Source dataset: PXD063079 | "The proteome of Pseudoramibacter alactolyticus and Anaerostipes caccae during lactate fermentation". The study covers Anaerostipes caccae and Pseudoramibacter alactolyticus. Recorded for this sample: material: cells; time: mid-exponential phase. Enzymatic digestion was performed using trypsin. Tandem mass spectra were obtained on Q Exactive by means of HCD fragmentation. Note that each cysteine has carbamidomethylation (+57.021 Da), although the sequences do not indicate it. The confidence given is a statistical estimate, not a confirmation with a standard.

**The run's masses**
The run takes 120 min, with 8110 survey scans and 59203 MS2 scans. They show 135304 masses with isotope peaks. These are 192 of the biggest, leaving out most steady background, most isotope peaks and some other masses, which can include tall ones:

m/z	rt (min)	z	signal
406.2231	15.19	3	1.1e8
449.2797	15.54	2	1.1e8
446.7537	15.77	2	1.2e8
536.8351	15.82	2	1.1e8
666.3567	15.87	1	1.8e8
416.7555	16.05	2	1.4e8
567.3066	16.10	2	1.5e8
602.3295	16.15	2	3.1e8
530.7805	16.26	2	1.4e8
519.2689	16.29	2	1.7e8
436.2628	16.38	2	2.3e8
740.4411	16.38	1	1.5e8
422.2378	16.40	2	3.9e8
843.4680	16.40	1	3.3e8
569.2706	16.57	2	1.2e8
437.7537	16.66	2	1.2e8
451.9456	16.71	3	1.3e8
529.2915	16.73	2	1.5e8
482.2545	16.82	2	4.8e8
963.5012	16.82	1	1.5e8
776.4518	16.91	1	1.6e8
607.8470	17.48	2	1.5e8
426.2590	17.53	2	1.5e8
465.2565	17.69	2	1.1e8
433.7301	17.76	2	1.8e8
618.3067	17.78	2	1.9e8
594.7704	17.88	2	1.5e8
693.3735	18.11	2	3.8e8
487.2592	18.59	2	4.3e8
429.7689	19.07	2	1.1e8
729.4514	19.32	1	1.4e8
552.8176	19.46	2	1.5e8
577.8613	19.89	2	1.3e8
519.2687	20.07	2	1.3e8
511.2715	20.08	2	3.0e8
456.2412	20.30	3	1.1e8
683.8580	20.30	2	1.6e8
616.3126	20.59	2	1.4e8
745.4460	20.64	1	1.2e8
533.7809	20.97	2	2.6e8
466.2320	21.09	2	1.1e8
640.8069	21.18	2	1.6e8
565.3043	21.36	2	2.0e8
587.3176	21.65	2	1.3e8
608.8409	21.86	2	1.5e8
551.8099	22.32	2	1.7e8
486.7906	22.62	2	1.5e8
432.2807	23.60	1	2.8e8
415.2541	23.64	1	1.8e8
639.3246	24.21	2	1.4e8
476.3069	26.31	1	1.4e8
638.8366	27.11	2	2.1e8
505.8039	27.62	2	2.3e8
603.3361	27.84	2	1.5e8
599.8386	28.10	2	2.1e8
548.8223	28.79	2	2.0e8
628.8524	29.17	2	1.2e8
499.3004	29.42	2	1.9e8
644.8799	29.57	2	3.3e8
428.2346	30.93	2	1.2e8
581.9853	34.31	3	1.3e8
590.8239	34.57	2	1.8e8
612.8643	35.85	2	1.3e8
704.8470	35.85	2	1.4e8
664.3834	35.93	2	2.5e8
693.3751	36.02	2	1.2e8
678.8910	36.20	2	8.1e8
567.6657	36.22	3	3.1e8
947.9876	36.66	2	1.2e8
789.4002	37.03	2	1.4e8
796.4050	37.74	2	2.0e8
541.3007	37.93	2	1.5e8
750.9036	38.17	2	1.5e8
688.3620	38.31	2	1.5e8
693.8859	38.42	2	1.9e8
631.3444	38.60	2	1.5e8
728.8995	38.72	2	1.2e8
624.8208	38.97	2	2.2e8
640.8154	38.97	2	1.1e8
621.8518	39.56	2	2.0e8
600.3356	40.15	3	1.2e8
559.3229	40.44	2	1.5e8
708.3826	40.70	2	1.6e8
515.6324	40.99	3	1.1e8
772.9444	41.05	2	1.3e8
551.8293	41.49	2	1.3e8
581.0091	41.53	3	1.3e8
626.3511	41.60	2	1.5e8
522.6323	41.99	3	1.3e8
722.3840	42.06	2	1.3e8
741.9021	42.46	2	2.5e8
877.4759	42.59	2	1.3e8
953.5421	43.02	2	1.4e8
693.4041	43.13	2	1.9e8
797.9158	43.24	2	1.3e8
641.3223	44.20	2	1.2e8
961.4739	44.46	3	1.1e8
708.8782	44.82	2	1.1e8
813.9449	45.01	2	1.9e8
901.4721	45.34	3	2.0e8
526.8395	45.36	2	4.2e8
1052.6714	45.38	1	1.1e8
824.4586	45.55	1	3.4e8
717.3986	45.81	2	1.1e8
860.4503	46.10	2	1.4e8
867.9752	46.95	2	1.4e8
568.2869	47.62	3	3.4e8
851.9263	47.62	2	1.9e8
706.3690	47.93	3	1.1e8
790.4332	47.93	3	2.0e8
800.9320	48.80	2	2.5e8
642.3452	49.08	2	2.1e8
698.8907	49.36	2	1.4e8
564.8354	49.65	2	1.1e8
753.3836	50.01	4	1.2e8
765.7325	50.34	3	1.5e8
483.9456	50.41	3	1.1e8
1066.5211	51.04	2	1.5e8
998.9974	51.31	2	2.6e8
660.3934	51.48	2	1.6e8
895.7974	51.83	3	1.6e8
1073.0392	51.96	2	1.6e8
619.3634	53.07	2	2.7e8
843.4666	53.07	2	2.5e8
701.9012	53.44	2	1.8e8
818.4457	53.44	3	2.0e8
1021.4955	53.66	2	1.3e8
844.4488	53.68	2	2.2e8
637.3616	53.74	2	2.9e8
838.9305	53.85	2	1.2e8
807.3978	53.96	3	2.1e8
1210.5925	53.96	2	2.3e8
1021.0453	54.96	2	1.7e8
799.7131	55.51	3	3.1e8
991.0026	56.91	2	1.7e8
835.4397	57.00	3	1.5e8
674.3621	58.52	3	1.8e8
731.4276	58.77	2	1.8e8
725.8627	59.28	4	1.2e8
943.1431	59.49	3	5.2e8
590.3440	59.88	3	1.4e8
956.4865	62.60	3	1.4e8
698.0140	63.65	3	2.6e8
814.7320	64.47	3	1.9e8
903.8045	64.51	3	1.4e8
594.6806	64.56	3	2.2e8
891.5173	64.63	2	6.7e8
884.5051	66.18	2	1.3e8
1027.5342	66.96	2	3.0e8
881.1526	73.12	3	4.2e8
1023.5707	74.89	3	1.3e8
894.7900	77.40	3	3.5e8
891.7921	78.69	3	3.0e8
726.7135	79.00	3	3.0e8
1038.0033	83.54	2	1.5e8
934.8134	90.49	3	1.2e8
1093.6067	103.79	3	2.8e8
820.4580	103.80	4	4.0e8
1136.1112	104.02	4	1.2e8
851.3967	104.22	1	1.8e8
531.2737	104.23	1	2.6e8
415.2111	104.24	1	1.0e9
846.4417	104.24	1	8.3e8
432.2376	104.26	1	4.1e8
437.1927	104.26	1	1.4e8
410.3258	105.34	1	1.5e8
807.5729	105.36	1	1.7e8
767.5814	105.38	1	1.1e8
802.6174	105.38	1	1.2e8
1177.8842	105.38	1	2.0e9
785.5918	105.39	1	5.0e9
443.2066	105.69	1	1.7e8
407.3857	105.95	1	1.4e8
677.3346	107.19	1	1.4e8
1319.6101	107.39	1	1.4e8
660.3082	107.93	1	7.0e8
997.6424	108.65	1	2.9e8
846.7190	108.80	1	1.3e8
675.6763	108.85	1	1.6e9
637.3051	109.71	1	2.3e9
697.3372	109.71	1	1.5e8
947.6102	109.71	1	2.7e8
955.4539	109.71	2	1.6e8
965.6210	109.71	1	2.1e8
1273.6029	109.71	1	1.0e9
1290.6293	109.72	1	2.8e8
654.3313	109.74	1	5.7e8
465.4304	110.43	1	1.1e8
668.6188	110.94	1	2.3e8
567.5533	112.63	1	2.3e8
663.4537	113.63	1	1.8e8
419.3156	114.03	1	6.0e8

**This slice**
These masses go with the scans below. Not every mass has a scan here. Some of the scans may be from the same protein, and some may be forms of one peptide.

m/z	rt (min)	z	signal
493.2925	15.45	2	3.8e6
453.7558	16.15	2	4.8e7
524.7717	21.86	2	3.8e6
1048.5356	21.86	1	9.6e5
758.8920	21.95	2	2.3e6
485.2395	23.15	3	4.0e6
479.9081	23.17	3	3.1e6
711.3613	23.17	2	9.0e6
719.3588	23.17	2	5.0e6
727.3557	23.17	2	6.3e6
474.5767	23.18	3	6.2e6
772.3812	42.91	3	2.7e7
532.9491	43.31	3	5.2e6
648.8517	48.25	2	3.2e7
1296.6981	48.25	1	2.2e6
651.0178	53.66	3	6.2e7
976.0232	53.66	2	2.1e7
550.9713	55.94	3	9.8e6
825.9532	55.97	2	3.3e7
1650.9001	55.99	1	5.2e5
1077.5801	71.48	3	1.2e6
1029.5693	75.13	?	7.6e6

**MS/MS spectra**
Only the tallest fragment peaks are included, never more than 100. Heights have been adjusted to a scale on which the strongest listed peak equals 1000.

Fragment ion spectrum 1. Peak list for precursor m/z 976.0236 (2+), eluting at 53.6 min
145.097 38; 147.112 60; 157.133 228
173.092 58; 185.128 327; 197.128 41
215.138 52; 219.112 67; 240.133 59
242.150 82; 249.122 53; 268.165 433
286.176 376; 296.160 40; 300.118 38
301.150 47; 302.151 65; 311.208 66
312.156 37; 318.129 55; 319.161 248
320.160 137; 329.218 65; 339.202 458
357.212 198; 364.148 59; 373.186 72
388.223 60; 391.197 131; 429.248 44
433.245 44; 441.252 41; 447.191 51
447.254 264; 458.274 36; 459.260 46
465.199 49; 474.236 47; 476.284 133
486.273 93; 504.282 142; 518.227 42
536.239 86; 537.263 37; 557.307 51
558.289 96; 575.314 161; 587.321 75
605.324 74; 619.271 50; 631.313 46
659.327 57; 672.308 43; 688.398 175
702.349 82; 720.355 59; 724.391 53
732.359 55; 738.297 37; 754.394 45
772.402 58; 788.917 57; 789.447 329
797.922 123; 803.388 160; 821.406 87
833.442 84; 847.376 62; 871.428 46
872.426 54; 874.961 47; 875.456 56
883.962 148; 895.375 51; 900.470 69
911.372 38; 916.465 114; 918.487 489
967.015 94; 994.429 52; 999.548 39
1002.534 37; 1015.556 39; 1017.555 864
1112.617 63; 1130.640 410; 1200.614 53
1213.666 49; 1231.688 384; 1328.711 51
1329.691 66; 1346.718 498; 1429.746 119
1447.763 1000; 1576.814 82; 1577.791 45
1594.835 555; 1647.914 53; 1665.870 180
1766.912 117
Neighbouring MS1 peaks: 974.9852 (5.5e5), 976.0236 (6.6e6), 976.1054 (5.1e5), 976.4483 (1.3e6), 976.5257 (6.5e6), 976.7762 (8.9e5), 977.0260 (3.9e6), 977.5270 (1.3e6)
Best match: ALTAFTDTIVETLQKGDK
Estimated probability: 99%
Protein: DNA-binding protein HU (hup, E6MGM2)
Explained peaks:
  147.112 y1
  319.161 y3
  447.254 y4
  575.314 y5
  688.398 y6
  789.447 y7
  918.487 y8
  1017.555 y9
  1130.640 y10
  1231.688 y11
  1346.718 y12
  1447.763 y13
  724.391 y13++
  1594.835 y14
  797.922 y14++
  1665.870 y15
  833.442 y15++
  1766.912 y16
  883.962 y16++
  185.128 b2
  286.176 b3
  357.212 b4
  504.282 b5
  605.324 b6
  720.355 b7
  821.406 b8
  301.150 y3-H2O
  429.248 y4-H2O
  557.307 y5-H2O
  558.289 y5-NH3
  900.470 y8-H2O
  999.548 y9-H2O
  1328.711 y12-H2O
  1329.691 y12-NH3
  1429.746 y13-H2O
  1576.814 y14-H2O
  1577.791 y14-NH3
  788.917 y14-H2O++
  874.961 y16-H2O++
  875.456 y16-NH3++
  268.165 b3-H2O
  339.202 b4-H2O
  486.273 b5-H2O
  587.321 b6-H2O
  702.349 b7-H2O
  803.388 b8-H2O
  157.133 a2
  329.218 a4
  476.284 a5
  967.015 parent-H2O++
  145.097 int. TA-CO
  173.092 int. TA
  197.128 int. LT-H2O
  215.138 int. LT
  219.112 int. AF
  242.150 int. LQ
  249.122 int. FT
  300.118 int. TDT-H2O
  302.151 int. TAF-H2O
  318.129 int. TDT
  320.160 int. TAF
  364.148 int. FTD
  433.245 int. LTAF
  465.199 int. FTDT

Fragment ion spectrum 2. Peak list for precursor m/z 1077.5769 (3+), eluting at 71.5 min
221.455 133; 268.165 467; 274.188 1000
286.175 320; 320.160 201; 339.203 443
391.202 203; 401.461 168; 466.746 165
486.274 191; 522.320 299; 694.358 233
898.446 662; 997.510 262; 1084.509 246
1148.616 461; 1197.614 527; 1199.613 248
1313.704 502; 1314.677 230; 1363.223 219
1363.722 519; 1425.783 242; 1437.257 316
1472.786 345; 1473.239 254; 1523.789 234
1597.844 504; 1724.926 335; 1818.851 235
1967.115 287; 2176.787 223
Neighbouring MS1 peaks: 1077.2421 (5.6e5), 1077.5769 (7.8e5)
Best match: ALTAFTDTIVETLQ(deam)KGDKVSLVGFGTFDVR at M+1
Estimated probability: 85%
Protein: DNA-binding protein HU (hup, E6MGM2)
Explained peaks:
  274.188 y2
  694.358 y6
  898.446 y8
  997.510 y9
  1197.614 y11
  1724.926 y16
  1148.616 y21++
  1363.722 y25++
  1437.257 y26++
  1472.786 y27++
  286.175 b3
  268.165 b3-H2O
  339.203 b4-H2O
  486.274 b5-H2O
  320.160 int. TAF

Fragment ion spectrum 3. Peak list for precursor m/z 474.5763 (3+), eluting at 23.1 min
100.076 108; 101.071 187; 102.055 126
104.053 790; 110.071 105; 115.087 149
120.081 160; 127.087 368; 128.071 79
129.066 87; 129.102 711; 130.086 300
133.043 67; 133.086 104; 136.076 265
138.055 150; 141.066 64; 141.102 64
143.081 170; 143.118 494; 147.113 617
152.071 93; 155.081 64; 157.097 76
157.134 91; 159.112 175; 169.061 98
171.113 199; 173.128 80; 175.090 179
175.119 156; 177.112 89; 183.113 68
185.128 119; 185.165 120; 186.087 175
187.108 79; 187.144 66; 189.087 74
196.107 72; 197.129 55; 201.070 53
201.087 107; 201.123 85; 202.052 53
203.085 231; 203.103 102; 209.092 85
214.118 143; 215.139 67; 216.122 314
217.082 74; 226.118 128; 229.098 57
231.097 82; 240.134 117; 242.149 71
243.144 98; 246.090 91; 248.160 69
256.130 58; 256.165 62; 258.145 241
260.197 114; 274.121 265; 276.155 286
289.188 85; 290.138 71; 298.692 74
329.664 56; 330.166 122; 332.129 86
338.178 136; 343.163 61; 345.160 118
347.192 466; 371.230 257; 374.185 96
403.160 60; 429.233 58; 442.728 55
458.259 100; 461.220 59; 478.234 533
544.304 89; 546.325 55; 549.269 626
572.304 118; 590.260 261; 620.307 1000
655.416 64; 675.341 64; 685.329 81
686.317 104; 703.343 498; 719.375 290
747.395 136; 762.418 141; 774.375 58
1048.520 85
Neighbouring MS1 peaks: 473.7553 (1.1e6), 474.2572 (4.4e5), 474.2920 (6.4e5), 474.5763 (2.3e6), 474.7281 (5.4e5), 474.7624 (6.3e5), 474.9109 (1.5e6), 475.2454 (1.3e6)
Best match: MNKSELVAAMAEK
Estimated probability: 99%
Protein: DNA-binding protein HU (hup, E6MGM2)
Explained peaks:
  147.113 y1
  276.155 y2
  347.192 y3
  478.234 y4
  549.269 y5
  620.307 y6
  719.375 y7
  246.090 b2
  374.185 b3
  461.220 b4
  590.260 b5
  703.343 b6
  129.102 y1-H2O
  130.086 y1-NH3
  258.145 y2-H2O
  330.166 y3-NH3
  685.329 b6-H2O
  686.317 b6-NH3
  242.149 int. VAA
  274.121 int. AAM
  332.129 int. MAE
  345.160 int. AAMA
  429.233 int. SELV
  458.259 int. KSEL
  102.055 imm. E
  104.053 imm. M

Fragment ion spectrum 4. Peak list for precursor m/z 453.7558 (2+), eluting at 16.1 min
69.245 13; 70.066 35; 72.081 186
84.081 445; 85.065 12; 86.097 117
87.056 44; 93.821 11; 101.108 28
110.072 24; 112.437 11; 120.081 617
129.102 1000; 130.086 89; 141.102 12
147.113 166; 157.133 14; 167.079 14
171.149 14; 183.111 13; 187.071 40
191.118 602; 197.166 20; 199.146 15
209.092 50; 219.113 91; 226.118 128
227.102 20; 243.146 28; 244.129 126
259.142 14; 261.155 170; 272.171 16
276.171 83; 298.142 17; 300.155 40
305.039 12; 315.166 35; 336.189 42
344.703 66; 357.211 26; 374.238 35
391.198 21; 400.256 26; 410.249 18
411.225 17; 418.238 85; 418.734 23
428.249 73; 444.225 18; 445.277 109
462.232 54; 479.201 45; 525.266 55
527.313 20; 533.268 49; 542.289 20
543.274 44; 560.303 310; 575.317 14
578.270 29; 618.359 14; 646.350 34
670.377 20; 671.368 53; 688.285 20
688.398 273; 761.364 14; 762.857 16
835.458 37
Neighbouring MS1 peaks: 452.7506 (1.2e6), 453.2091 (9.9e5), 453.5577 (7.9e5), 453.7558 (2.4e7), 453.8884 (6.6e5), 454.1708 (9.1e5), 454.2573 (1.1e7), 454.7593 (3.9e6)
Best match: AFKDALNK
Estimated probability: 99%
Protein: DNA-binding protein HU (hup, E6MGM2)
Explained peaks:
  147.113 y1
  261.155 y2
  374.238 y3
  445.277 y4
  560.303 y5
  688.398 y6
  344.703 y6++
  835.458 y7
  418.238 y7++
  219.113 b2
  462.232 b4
  533.268 b5
  646.350 b6
  129.102 y1-H2O
  130.086 y1-NH3
  243.146 y2-H2O
  244.129 y2-NH3
  357.211 y3-NH3
  428.249 y4-NH3
  542.289 y5-H2O
  543.274 y5-NH3
  670.377 y6-H2O
  671.368 y6-NH3
  336.189 y6-NH3++
  444.225 b4-H2O
  315.166 b6-NH3++
  191.118 a2
  618.359 a6
  187.071 int. DA
  276.171 int. FK
  300.155 int. DAL
  391.198 int. FKD
  84.081 imm. K-NH3
  86.097 imm. L/I
  87.056 imm. N
  101.108 imm. K
  120.081 imm. F

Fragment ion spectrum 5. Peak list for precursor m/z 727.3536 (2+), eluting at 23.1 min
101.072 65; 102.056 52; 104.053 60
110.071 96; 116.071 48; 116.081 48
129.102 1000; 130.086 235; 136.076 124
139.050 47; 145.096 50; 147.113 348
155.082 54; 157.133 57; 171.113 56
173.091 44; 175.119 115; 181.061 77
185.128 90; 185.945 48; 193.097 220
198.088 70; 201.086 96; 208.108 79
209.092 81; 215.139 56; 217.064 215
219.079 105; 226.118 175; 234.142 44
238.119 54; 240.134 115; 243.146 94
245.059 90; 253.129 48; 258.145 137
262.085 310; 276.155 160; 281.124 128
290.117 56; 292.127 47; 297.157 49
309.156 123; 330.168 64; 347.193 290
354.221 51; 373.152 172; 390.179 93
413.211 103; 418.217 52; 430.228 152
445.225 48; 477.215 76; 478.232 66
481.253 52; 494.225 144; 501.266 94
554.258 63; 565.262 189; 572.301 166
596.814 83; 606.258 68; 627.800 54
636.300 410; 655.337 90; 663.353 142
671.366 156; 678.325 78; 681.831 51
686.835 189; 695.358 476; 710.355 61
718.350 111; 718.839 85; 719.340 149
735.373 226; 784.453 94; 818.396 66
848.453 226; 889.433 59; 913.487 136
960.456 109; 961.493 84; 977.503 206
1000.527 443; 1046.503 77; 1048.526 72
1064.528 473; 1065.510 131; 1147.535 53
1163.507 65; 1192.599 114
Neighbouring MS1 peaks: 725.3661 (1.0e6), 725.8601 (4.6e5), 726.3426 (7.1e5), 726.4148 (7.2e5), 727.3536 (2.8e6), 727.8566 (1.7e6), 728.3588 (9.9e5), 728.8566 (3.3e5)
Against scan 3, the neutral mass is about 31.99 Da heavier. The peaks in common include that scan's y1, y2 and y3.
Best match: M(ox)NKSELVAAM(ox)AEK
Estimated probability: 99%
Protein: DNA-binding protein HU (hup, E6MGM2)
Explained peaks:
  147.113 y1
  276.155 y2
  347.193 y3
  494.225 y4
  565.262 y5
  636.300 y6
  735.373 y7
  848.453 y8
  977.503 y9
  1064.528 y10
  596.814 y11++
  262.085 b2
  390.179 b3
  477.215 b4
  606.258 b5
  719.340 b6
  818.396 b7
  889.433 b8
  445.225 b8++
  554.258 b10++
  129.102 y1-H2O
  130.086 y1-NH3
  258.145 y2-H2O
  330.168 y3-NH3
  430.228 y4-CH4SO
  501.266 y5-CH4SO
  572.301 y6-CH4SO
  784.453 y8-CH4SO
  960.456 y9-NH3
  1000.527 y10-CH4SO
  1046.503 y10-H2O
  198.088 b2-CH4SO
  245.059 b2-NH3
  373.152 b3-NH3
  413.211 b4-CH4SO
  655.337 b6-CH4SO
  695.358 parent-CH4SO++
  718.350 parent-H2O++
  718.839 parent-NH3++
  171.113 int. VA
  173.091 int. AE-CO
  201.086 int. AE
  219.079 int. AM(ox)
  243.146 int. NK
  290.117 int. AAM(ox)
  102.056 imm. E
  104.053 imm. M

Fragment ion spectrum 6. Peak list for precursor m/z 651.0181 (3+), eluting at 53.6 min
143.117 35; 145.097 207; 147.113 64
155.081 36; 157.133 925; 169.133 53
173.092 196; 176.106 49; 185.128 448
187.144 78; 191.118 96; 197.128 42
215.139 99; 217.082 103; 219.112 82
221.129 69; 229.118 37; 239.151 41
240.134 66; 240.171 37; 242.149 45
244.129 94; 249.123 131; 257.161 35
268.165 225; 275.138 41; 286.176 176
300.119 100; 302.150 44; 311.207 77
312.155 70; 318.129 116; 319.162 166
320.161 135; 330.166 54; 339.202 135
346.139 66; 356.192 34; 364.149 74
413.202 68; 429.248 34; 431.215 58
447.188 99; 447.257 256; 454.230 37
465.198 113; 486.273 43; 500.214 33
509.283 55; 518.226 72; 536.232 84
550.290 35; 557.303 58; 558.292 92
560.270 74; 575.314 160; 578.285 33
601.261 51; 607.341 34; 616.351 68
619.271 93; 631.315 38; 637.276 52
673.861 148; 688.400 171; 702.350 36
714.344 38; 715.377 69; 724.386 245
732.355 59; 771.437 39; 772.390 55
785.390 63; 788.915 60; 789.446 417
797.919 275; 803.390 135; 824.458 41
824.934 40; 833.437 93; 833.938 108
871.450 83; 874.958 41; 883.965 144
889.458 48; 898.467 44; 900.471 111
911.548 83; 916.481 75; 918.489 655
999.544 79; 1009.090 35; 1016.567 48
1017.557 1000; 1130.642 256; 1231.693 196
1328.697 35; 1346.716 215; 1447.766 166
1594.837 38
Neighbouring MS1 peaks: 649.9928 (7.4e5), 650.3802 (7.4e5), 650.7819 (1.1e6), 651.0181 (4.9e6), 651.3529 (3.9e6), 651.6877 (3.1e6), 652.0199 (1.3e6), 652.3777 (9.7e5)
The same neutral mass as scan 1, at another charge and at about the same time. The peaks in common include that scan's y11, y12, y13, y13++, y14, y14++, y15++ and y16++.
Best match: ALTAFTDTIVETLQKGDK
Estimated probability: 99%
Protein: DNA-binding protein HU (hup, E6MGM2)
Explained peaks:
  147.113 y1
  319.162 y3
  447.257 y4
  575.314 y5
  688.400 y6
  789.446 y7
  918.489 y8
  1017.557 y9
  509.283 y9++
  1130.642 y10
  1231.693 y11
  616.351 y11++
  1346.716 y12
  673.861 y12++
  1447.766 y13
  724.386 y13++
  1594.837 y14
  797.919 y14++
  833.437 y15++
  883.965 y16++
  185.128 b2
  286.176 b3
  244.129 y2-H2O
  429.248 y4-H2O
  557.303 y5-H2O
  558.292 y5-NH3
  771.437 y7-H2O
  900.471 y8-H2O
  999.544 y9-H2O
  607.341 y11-H2O++
  1328.697 y12-H2O
  715.377 y13-H2O++
  788.915 y14-H2O++
  874.958 y16-H2O++
  268.165 b3-H2O
  339.202 b4-H2O
  486.273 b5-H2O
  702.350 b7-H2O
  803.390 b8-H2O
  916.481 b9-H2O
  157.133 a2
  145.097 int. TA-CO
  155.081 int. TA-H2O
  173.092 int. TA
  187.144 int. LT-CO
  191.118 int. AF-CO
  197.128 int. LT-H2O
  215.139 int. LT
  217.082 int. TD
  219.112 int. AF
  221.129 int. FT-CO
  229.118 int. VE
  242.149 int. LQ
  249.123 int. FT
  257.161 int. QK
  300.119 int. TDT-H2O
  302.150 int. TAF-H2O
  312.155 int. DTI-H2O
  318.129 int. TDT
  320.161 int. TAF
  330.166 int. DTI
  346.139 int. FTD-H2O
  364.149 int. FTD
  431.215 int. TDTI
  465.198 int. FTDT
  833.938 y15++ isotope

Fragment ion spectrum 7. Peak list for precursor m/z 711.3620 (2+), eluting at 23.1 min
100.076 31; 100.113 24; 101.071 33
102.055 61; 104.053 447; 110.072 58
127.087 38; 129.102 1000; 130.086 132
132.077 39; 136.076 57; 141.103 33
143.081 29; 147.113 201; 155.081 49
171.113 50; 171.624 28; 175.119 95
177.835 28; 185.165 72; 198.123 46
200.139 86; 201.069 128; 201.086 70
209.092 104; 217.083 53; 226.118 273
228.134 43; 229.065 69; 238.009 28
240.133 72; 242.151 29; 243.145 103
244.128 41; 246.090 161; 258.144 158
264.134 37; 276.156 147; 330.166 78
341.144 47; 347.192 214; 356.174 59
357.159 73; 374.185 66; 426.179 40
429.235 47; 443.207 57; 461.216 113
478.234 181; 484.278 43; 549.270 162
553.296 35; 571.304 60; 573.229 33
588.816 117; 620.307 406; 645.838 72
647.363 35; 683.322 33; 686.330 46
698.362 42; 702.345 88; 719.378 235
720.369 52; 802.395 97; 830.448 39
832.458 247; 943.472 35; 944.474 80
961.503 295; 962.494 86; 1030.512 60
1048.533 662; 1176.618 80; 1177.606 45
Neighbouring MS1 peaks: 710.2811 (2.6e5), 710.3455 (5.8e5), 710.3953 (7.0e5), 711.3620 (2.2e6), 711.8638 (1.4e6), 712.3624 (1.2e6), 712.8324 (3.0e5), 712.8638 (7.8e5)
The same neutral mass as scan 3, in a different charge state and at about the same time. The peaks in common include that scan's b4, y1, y2, y3, y4, y5, y6 and y7.
Best match: MNKSELVAAMAEK
Estimated probability: 99%
Protein: DNA-binding protein HU (hup, E6MGM2)
Explained peaks:
  147.113 y1
  276.156 y2
  347.192 y3
  478.234 y4
  549.270 y5
  620.307 y6
  719.378 y7
  832.458 y8
  961.503 y9
  1048.533 y10
  1176.618 y11
  588.816 y11++
  645.838 y12++
  246.090 b2
  374.185 b3
  461.216 b4
  944.474 b9
  129.102 y1-H2O
  130.086 y1-NH3
  258.144 y2-H2O
  330.166 y3-NH3
  1030.512 y10-H2O
  229.065 b2-NH3
  356.174 b3-H2O
  357.159 b3-NH3
  443.207 b4-H2O
  573.229 b5-NH3
  702.345 parent-H2O++
  143.081 int. AA
  171.113 int. VA
  201.086 int. AE
  217.083 int. SE
  242.151 int. VAA
  243.145 int. NK
  429.235 int. SELV
  102.055 imm. E
  104.053 imm. M

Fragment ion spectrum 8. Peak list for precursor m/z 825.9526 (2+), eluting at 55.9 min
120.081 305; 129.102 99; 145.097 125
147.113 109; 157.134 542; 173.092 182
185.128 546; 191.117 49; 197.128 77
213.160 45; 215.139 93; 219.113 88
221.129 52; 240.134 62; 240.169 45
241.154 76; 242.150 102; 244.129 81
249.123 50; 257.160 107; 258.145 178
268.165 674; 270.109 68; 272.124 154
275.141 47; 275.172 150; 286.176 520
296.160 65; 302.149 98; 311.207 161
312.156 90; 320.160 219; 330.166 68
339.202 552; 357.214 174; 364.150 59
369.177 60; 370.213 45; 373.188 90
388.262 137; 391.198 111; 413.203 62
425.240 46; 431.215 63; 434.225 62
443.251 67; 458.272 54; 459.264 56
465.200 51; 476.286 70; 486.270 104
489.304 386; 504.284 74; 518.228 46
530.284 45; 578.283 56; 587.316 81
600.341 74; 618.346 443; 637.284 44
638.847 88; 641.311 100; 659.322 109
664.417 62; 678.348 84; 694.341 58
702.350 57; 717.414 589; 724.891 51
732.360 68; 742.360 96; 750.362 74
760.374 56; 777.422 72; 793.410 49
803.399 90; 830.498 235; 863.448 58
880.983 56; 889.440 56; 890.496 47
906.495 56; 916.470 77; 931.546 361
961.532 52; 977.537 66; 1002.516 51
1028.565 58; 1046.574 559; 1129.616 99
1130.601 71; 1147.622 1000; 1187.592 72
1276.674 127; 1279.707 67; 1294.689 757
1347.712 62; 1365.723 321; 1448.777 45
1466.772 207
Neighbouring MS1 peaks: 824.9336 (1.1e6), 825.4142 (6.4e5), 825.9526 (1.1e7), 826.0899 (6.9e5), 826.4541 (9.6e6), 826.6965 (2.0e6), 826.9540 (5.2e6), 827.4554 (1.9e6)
Relative to scan 6, this peptide measures about 300.14 Da lighter. Shared peaks include scan 6's b2, b3 and y1. Moved by the same mass: that scan's y5 to 275.172 (y2 here), y7 to 489.304 (y4 here), y8 to 618.346 (y5 here), y9 to 717.414 (y6 here), y10 to 830.498 (y7 here).
Best match: ALTAFTDTIVETLQK
Estimated probability: 99%
Protein: DNA-binding protein HU (hup, E6MGM2)
Explained peaks:
  147.113 y1
  275.172 y2
  489.304 y4
  618.346 y5
  717.414 y6
  830.498 y7
  931.546 y8
  1046.574 y9
  1147.622 y10
  1294.689 y11
  1365.723 y12
  1466.772 y13
  185.128 b2
  286.176 b3
  357.214 b4
  504.284 b5
  129.102 y1-H2O
  257.160 y2-H2O
  258.145 y2-NH3
  600.341 y5-H2O
  1028.565 y9-H2O
  1129.616 y10-H2O
  1130.601 y10-NH3
  1276.674 y11-H2O
  638.847 y11-H2O++
  1347.712 y12-H2O
  1448.777 y13-H2O
  724.891 y13-H2O++
  268.165 b3-H2O
  339.202 b4-H2O
  486.270 b5-H2O
  587.316 b6-H2O
  702.350 b7-H2O
  803.399 b8-H2O
  916.470 b9-H2O
  157.134 a2
  476.286 a5
  145.097 int. TA-CO
  173.092 int. TA
  191.117 int. AF-CO
  197.128 int. LT-H2O
  213.160 int. IV
  215.139 int. LT
  219.113 int. AF
  221.129 int. FT-CO
  242.150 int. LQ
  249.123 int. FT
  302.149 int. TAF-H2O
  312.156 int. DTI-H2O
  320.160 int. TAF
  330.166 int. DTI
  364.150 int. FTD
  431.215 int. TDTI
  443.251 int. TIVE
  465.200 int. FTDT
  120.081 imm. F

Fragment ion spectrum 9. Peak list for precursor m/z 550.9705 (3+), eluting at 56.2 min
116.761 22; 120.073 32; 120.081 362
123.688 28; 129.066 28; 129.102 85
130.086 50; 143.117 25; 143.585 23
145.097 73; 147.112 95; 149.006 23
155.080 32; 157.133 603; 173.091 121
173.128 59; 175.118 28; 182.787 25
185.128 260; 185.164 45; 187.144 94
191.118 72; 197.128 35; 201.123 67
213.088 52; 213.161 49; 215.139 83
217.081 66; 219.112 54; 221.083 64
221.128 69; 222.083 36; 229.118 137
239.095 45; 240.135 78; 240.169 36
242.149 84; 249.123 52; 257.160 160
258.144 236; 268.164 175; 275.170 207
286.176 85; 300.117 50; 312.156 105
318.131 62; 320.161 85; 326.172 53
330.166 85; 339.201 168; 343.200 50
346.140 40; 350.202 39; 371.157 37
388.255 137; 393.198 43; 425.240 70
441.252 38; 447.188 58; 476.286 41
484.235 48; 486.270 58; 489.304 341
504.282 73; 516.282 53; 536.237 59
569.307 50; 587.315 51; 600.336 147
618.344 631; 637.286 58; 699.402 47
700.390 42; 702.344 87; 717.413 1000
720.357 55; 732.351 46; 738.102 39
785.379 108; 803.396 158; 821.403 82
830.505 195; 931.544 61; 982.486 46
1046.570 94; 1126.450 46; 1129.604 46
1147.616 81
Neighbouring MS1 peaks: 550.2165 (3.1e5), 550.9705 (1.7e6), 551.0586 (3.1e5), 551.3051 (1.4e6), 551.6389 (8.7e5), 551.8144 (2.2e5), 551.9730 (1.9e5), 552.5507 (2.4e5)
The same neutral mass as scan 8, at another charge and at about the same time. Shared peaks include that scan's y2, y4, y5, y6, y7, y8, y9 and y10.
Best match: ALTAFTDTIVETLQK
Estimated probability: 99%
Protein: DNA-binding protein HU (hup, E6MGM2)
Explained peaks:
  147.112 y1
  275.170 y2
  388.255 y3
  489.304 y4
  618.344 y5
  717.413 y6
  830.505 y7
  931.544 y8
  1046.570 y9
  1147.616 y10
  185.128 b2
  286.176 b3
  504.282 b5
  720.357 b7
  821.403 b8
  129.102 y1-H2O
  130.086 y1-NH3
  257.160 y2-H2O
  258.144 y2-NH3
  600.336 y5-H2O
  699.402 y6-H2O
  700.390 y6-NH3
  350.202 y6-H2O++
  1129.604 y10-H2O
  268.164 b3-H2O
  339.201 b4-H2O
  486.270 b5-H2O
  587.315 b6-H2O
  702.344 b7-H2O
  803.396 b8-H2O
  157.133 a2
  476.286 a5
  145.097 int. TA-CO
  155.080 int. TA-H2O
  173.091 int. TA
  185.164 int. IV-CO
  187.144 int. LT-CO
  191.118 int. AF-CO
  197.128 int. LT-H2O
  201.123 int. VE-CO
  213.161 int. IV
  215.139 int. LT
  217.081 int. TD
  219.112 int. AF
  221.128 int. FT-CO
  229.118 int. VE
  242.149 int. LQ
  249.123 int. FT
  300.117 int. TDT-H2O
  312.156 int. DTI-H2O
  318.131 int. TDT
  320.161 int. TAF
  330.166 int. DTI
  343.200 int. TLQ
  120.081 imm. F

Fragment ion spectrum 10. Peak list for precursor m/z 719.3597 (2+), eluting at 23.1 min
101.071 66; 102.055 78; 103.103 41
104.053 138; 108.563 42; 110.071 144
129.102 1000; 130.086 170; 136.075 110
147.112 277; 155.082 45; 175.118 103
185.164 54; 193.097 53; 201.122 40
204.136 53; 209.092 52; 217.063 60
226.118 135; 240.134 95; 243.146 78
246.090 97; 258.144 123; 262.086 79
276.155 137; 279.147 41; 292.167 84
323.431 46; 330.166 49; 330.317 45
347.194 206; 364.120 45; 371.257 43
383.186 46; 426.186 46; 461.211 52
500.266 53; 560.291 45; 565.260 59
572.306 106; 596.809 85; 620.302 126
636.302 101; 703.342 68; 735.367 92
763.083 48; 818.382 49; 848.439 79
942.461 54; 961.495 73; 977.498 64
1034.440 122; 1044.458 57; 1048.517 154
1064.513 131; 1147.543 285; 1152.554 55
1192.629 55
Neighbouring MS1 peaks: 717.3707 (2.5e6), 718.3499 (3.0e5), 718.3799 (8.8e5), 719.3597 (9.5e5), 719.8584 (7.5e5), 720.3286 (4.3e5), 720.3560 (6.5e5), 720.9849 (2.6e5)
Against scan 5, this peptide measures about 15.99 Da lighter. Recurring here: that scan's y3, y5, y6, y7, y8, y9, y10 and y11++. Shifted by that mass: that scan's b2 to 246.090, b6 to 703.342.
Best match: MNKSELVAAM(ox)AEK
Estimated probability: 99%
Protein: DNA-binding protein HU (hup, E6MGM2)
Explained peaks:
  147.112 y1
  276.155 y2
  347.194 y3
  565.260 y5
  636.302 y6
  735.367 y7
  848.439 y8
  977.498 y9
  1064.513 y10
  1192.629 y11
  596.809 y11++
  246.090 b2
  461.211 b4
  703.342 b6
  129.102 y1-H2O
  130.086 y1-NH3
  258.144 y2-H2O
  330.166 y3-NH3
  572.306 y6-CH4SO
  102.055 imm. E
  104.053 imm. M

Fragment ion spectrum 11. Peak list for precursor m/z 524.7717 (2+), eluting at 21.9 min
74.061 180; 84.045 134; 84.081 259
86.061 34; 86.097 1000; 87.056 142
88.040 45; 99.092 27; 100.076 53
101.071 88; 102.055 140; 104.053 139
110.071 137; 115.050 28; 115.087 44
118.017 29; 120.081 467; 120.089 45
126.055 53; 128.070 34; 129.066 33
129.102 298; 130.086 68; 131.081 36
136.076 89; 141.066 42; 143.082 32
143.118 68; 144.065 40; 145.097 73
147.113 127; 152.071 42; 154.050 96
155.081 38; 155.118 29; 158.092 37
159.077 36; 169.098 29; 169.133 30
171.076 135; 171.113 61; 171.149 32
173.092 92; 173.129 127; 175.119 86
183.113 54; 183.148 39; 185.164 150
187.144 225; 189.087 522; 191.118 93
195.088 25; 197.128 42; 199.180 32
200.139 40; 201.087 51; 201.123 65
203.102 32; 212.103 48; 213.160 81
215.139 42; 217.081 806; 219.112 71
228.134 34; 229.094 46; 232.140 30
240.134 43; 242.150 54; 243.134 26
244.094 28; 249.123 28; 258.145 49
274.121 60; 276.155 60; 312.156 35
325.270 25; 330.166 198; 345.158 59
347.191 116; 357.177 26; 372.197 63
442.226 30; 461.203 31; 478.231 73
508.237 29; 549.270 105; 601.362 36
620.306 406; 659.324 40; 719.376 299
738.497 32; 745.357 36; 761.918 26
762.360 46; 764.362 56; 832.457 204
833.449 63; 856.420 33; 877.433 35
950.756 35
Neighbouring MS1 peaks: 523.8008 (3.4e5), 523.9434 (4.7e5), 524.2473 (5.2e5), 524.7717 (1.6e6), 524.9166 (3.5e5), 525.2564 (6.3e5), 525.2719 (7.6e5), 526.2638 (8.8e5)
Compared with scan 3, the neutral mass is about 373.18 Da lighter. The peaks in common include scan 3's y1, y2, y3, y4, y5, y6 and y7. Moved by the same mass: scan 3's b5 to 217.081 (b2 here), b6 to 330.166 (b3 here).
Best match: SELVAAMAEK
Estimated probability: 99%
Protein: DNA-binding protein HU (hup, E6MGM2)
Explained peaks:
  147.113 y1
  276.155 y2
  347.191 y3
  478.231 y4
  549.270 y5
  620.306 y6
  719.376 y7
  832.457 y8
  217.081 b2
  330.166 b3
  129.102 y1-H2O
  130.086 y1-NH3
  258.145 y2-H2O
  461.203 y4-NH3
  312.156 b3-H2O
  189.087 a2
  115.087 int. AA-CO
  143.082 int. AA
  143.118 int. VA-CO
  171.113 int. VA
  173.092 int. AE-CO
  185.164 int. LV-CO
  201.087 int. AE
  213.160 int. LV
  215.139 int. EL-CO
  242.150 int. VAA
  243.134 int. EL
  274.121 int. AAM
  345.158 int. AAMA
  84.045 imm. E-H2O
  84.081 imm. K-NH3
  86.097 imm. L/I
  102.055 imm. E
  104.053 imm. M

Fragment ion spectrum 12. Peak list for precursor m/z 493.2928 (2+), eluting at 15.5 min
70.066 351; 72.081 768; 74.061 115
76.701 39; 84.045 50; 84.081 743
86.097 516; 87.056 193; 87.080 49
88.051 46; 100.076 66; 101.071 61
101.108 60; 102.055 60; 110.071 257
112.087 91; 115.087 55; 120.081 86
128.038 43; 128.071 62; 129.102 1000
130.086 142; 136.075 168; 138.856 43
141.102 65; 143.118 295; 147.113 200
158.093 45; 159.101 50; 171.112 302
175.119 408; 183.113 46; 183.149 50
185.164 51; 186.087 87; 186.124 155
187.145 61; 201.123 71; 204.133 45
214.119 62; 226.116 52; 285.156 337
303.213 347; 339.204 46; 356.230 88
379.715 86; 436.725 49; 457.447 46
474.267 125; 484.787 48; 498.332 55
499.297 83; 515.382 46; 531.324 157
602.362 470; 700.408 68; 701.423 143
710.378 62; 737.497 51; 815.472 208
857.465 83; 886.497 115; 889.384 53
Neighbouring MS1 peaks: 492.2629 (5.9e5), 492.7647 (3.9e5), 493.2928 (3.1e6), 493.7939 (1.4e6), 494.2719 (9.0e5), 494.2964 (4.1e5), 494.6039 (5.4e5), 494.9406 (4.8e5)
Best match: VANVAIDRK
Estimated probability: 99%
Protein: Large ribosomal subunit protein bL20 (rplT, E6MF00)
Explained peaks:
  147.113 y1
  303.213 y2
  531.324 y4
  602.362 y5
  701.423 y6
  815.472 y7
  886.497 y8
  171.112 b2
  285.156 b3
  129.102 y1-H2O
  130.086 y1-NH3
  143.118 a2
  158.093 int. AN-CO
  186.087 int. AN
  186.124 int. NV-CO
  214.119 int. NV
  72.081 imm. V
  84.081 imm. K-NH3
  86.097 imm. L/I
  87.056 imm. N
  101.108 imm. K
  112.087 imm. R-NH3

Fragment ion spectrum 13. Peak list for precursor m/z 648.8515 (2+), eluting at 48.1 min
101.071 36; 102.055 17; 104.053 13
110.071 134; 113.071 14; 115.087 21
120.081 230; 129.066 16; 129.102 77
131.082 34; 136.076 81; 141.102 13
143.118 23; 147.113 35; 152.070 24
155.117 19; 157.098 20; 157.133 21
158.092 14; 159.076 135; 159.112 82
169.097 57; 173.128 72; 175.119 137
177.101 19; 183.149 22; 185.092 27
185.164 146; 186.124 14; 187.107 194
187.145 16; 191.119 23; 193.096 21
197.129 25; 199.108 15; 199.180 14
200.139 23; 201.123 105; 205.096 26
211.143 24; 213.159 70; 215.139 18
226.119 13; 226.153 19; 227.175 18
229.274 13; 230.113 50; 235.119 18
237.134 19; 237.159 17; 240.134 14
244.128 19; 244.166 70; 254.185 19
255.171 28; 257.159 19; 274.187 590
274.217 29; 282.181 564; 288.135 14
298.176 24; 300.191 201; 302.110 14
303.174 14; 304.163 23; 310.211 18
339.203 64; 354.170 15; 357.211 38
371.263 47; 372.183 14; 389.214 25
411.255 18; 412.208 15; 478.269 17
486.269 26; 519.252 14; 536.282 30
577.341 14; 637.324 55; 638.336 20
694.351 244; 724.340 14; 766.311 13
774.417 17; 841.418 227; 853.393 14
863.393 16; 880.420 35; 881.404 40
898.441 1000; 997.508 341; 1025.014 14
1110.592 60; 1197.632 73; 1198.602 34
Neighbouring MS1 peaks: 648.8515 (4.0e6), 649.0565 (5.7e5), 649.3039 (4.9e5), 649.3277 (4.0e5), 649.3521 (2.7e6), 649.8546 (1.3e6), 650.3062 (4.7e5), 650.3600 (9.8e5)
Best match: VSLVGFGTFDVR
Estimated probability: 99%
Protein: DNA-binding protein HU (hup, E6MGM2)
Explained peaks:
  175.119 y1
  274.187 y2
  389.214 y3
  536.282 y4
  637.324 y5
  694.351 y6
  841.418 y7
  898.441 y8
  997.508 y9
  1110.592 y10
  1197.632 y11
  187.107 b2
  300.191 b3
  158.092 y1-NH3
  257.159 y2-NH3
  372.183 y3-NH3
  519.252 y4-NH3
  412.208 y7-H2O++
  169.097 b2-H2O
  282.181 b3-H2O
  159.112 a2
  129.102 int. VG-CO
  131.082 int. GT-CO
  157.098 int. VG
  159.076 int. GT
  173.128 int. SL-CO
  177.101 int. GF-CO
  185.164 int. LV-CO
  201.123 int. SL
  205.096 int. GF
  213.159 int. LV
  304.163 int. VGF
  357.211 int. SLVG
  120.081 imm. F

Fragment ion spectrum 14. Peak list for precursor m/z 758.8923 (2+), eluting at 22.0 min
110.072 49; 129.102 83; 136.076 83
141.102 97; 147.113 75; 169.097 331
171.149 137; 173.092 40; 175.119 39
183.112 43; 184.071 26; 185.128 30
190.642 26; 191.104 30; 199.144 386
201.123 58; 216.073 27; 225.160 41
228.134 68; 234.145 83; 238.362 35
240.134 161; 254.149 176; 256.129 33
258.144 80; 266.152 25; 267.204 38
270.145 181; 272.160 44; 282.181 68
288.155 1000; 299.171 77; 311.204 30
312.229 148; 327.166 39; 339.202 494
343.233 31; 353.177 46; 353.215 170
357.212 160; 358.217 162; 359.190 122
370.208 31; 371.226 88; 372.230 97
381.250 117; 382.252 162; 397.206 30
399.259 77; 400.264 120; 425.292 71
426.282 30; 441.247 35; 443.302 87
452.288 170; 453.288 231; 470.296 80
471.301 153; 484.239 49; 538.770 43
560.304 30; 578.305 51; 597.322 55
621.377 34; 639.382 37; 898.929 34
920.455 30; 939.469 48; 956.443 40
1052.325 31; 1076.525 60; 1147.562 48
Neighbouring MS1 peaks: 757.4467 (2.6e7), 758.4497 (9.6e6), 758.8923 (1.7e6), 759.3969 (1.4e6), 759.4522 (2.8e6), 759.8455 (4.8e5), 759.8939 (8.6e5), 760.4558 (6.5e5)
Best match: INAAAHLNDLSYSK
Estimated probability: 90%
Protein: Large ribosomal subunit protein bL20 (rplT, E6MF00)
Explained peaks:
  147.113 y1
  234.145 y2
  397.206 y3
  484.239 y4
  597.322 y5
  939.469 y8
  1076.525 y9
  538.770 y9++
  1147.562 y10
  228.134 b2
  299.171 b3
  370.208 b4
  441.247 b5
  578.305 b6
  920.455 b9
  129.102 y1-H2O
  353.177 b4-NH3
  110.072 imm. H
  136.076 imm. Y

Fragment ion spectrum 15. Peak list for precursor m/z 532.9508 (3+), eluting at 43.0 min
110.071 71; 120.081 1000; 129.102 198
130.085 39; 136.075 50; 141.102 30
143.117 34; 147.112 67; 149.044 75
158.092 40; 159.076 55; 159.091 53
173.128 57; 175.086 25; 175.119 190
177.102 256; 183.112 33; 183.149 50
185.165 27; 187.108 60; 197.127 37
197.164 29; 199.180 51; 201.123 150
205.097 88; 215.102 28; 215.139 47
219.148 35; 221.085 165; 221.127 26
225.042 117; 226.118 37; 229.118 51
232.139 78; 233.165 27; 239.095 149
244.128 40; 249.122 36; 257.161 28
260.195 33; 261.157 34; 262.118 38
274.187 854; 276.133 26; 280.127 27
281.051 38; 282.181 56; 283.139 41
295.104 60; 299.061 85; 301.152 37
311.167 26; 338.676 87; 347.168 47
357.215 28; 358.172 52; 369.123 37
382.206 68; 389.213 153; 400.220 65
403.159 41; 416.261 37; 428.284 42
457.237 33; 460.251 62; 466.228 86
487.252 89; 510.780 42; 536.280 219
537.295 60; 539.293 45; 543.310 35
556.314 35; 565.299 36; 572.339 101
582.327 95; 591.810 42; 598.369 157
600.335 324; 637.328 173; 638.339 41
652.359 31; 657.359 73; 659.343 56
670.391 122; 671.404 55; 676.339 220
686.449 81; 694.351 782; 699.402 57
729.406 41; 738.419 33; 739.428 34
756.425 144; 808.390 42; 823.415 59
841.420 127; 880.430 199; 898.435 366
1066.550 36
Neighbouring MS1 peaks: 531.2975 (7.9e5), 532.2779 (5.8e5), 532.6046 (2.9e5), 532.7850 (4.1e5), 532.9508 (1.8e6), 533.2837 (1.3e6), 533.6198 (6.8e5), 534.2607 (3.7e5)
Against scan 13, this peptide measures about 300.14 Da heavier. The peaks in common include scan 13's y1, y2, y3, y4, y5, y6, y7 and y8. Moved by the same mass: that scan's b2 to 487.252 (b5 here), b3 to 600.335 (b6 here).
Best match: GDKVSLVGFGTFDVR
Estimated probability: 99%
Protein: DNA-binding protein HU (hup, E6MGM2)
Explained peaks:
  175.119 y1
  274.187 y2
  389.213 y3
  536.280 y4
  637.328 y5
  694.351 y6
  841.420 y7
  898.435 y8
  301.152 b3
  400.220 b4
  487.252 b5
  244.128 b5++
  600.335 b6
  699.402 b7
  756.425 b8
  158.092 y1-NH3
  257.161 y2-NH3
  676.339 y6-H2O
  338.676 y6-H2O++
  823.415 y7-H2O
  880.430 y8-H2O
  283.139 b3-H2O
  382.206 b4-H2O
  582.327 b6-H2O
  738.419 b8-H2O
  572.339 a6
  671.404 a7
  159.076 int. GT
  173.128 int. SL-CO
  177.102 int. GF-CO
  183.112 int. SL-H2O
  187.108 int. VS
  201.123 int. SL
  205.097 int. GF
  215.102 int. DV
  221.127 int. TF-CO
  249.122 int. TF
  262.118 int. GFG
  357.215 int. SLVG
  428.284 int. KVSL
  120.081 imm. F

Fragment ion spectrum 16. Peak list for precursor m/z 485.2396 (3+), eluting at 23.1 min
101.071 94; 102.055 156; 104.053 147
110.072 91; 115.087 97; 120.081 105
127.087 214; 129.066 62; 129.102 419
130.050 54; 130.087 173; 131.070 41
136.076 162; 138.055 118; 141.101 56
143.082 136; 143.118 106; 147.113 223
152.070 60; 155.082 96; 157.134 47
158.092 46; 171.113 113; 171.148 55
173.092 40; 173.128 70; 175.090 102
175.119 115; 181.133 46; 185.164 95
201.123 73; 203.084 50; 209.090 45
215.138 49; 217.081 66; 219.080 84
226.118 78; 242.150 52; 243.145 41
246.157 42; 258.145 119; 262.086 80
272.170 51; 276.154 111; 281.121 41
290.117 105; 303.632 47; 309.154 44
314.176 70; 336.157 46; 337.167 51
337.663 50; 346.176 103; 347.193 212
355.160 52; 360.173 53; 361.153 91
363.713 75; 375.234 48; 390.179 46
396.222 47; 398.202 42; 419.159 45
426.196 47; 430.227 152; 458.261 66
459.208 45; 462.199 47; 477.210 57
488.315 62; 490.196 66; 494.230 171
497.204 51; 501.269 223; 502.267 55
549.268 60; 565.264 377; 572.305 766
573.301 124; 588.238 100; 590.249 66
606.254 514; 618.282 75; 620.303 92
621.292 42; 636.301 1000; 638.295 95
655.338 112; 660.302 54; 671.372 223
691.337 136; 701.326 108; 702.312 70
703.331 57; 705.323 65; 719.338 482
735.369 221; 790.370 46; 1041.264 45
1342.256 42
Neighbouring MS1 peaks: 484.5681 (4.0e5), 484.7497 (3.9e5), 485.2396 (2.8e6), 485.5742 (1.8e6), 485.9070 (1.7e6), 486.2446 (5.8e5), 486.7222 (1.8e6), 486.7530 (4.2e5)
Same neutral mass as scan 5, in a different charge state and at about the same time. Recurring here: that scan's b6, y1, y2, y3, y4, y5, y6 and y7.
Best match: M(ox)NKSELVAAM(ox)AEK
Estimated probability: 99%
Protein: DNA-binding protein HU (hup, E6MGM2)
Explained peaks:
  147.113 y1
  276.154 y2
  347.193 y3
  494.230 y4
  565.264 y5
  636.301 y6
  735.369 y7
  262.086 b2
  390.179 b3
  477.210 b4
  606.254 b5
  303.632 b5++
  719.338 b6
  360.173 b6++
  129.102 y1-H2O
  130.087 y1-NH3
  258.145 y2-H2O
  430.227 y4-CH4SO
  501.269 y5-CH4SO
  572.305 y6-CH4SO
  671.372 y7-CH4SO
  588.238 b5-H2O
  655.338 b6-CH4SO
  701.326 b6-H2O
  702.312 b6-NH3
  242.150 int. VAA
  290.117 int. AAM(ox)
  361.153 int. AAM(ox)A
  419.159 int. AM(ox)AE
  458.261 int. KSEL
  102.055 imm. E
  104.053 imm. M

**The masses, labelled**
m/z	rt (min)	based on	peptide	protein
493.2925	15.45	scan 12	VANVAIDRK	rplT
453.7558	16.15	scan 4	AFKDALNK	hup
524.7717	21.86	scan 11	SELVAAMAEK	hup
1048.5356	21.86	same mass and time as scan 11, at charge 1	SELVAAMAEK	hup
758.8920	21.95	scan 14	INAAAHLNDLSYSK	rplT
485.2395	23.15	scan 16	M(ox)NKSELVAAM(ox)AEK	hup
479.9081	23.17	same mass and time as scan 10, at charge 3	MNKSELVAAM(ox)AEK	hup
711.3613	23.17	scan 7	MNKSELVAAMAEK	hup
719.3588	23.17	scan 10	MNKSELVAAM(ox)AEK	hup
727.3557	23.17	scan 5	M(ox)NKSELVAAM(ox)AEK	hup
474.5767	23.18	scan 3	MNKSELVAAMAEK	hup
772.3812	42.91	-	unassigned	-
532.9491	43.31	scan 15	GDKVSLVGFGTFDVR	hup
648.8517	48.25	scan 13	VSLVGFGTFDVR	hup
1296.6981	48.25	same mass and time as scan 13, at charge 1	VSLVGFGTFDVR	hup
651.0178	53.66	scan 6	ALTAFTDTIVETLQKGDK	hup
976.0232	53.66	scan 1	ALTAFTDTIVETLQKGDK	hup
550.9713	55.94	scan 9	ALTAFTDTIVETLQK	hup
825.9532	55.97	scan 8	ALTAFTDTIVETLQK	hup
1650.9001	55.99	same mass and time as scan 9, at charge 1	ALTAFTDTIVETLQK	hup
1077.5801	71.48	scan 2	ALTAFTDTIVETLQ(deam)KGDKVSLVGFGTFDVR at M+1	hup
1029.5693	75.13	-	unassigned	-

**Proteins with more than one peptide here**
- Scans 1, 2, 3, 4, 5, 6, 7, 8, 9, 10, 11, 13, 15 and 16: 8 peptides of DNA-binding protein HU (hup, E6MGM2). These scans cover residues 1-13, 24-53 and 84-91 of its 91 residues.
- Scans 12 and 14: 2 peptides of Large ribosomal subunit protein bL20 (rplT, E6MF00). These scans cover residues 65-78 and 85-93 of its 117 residues.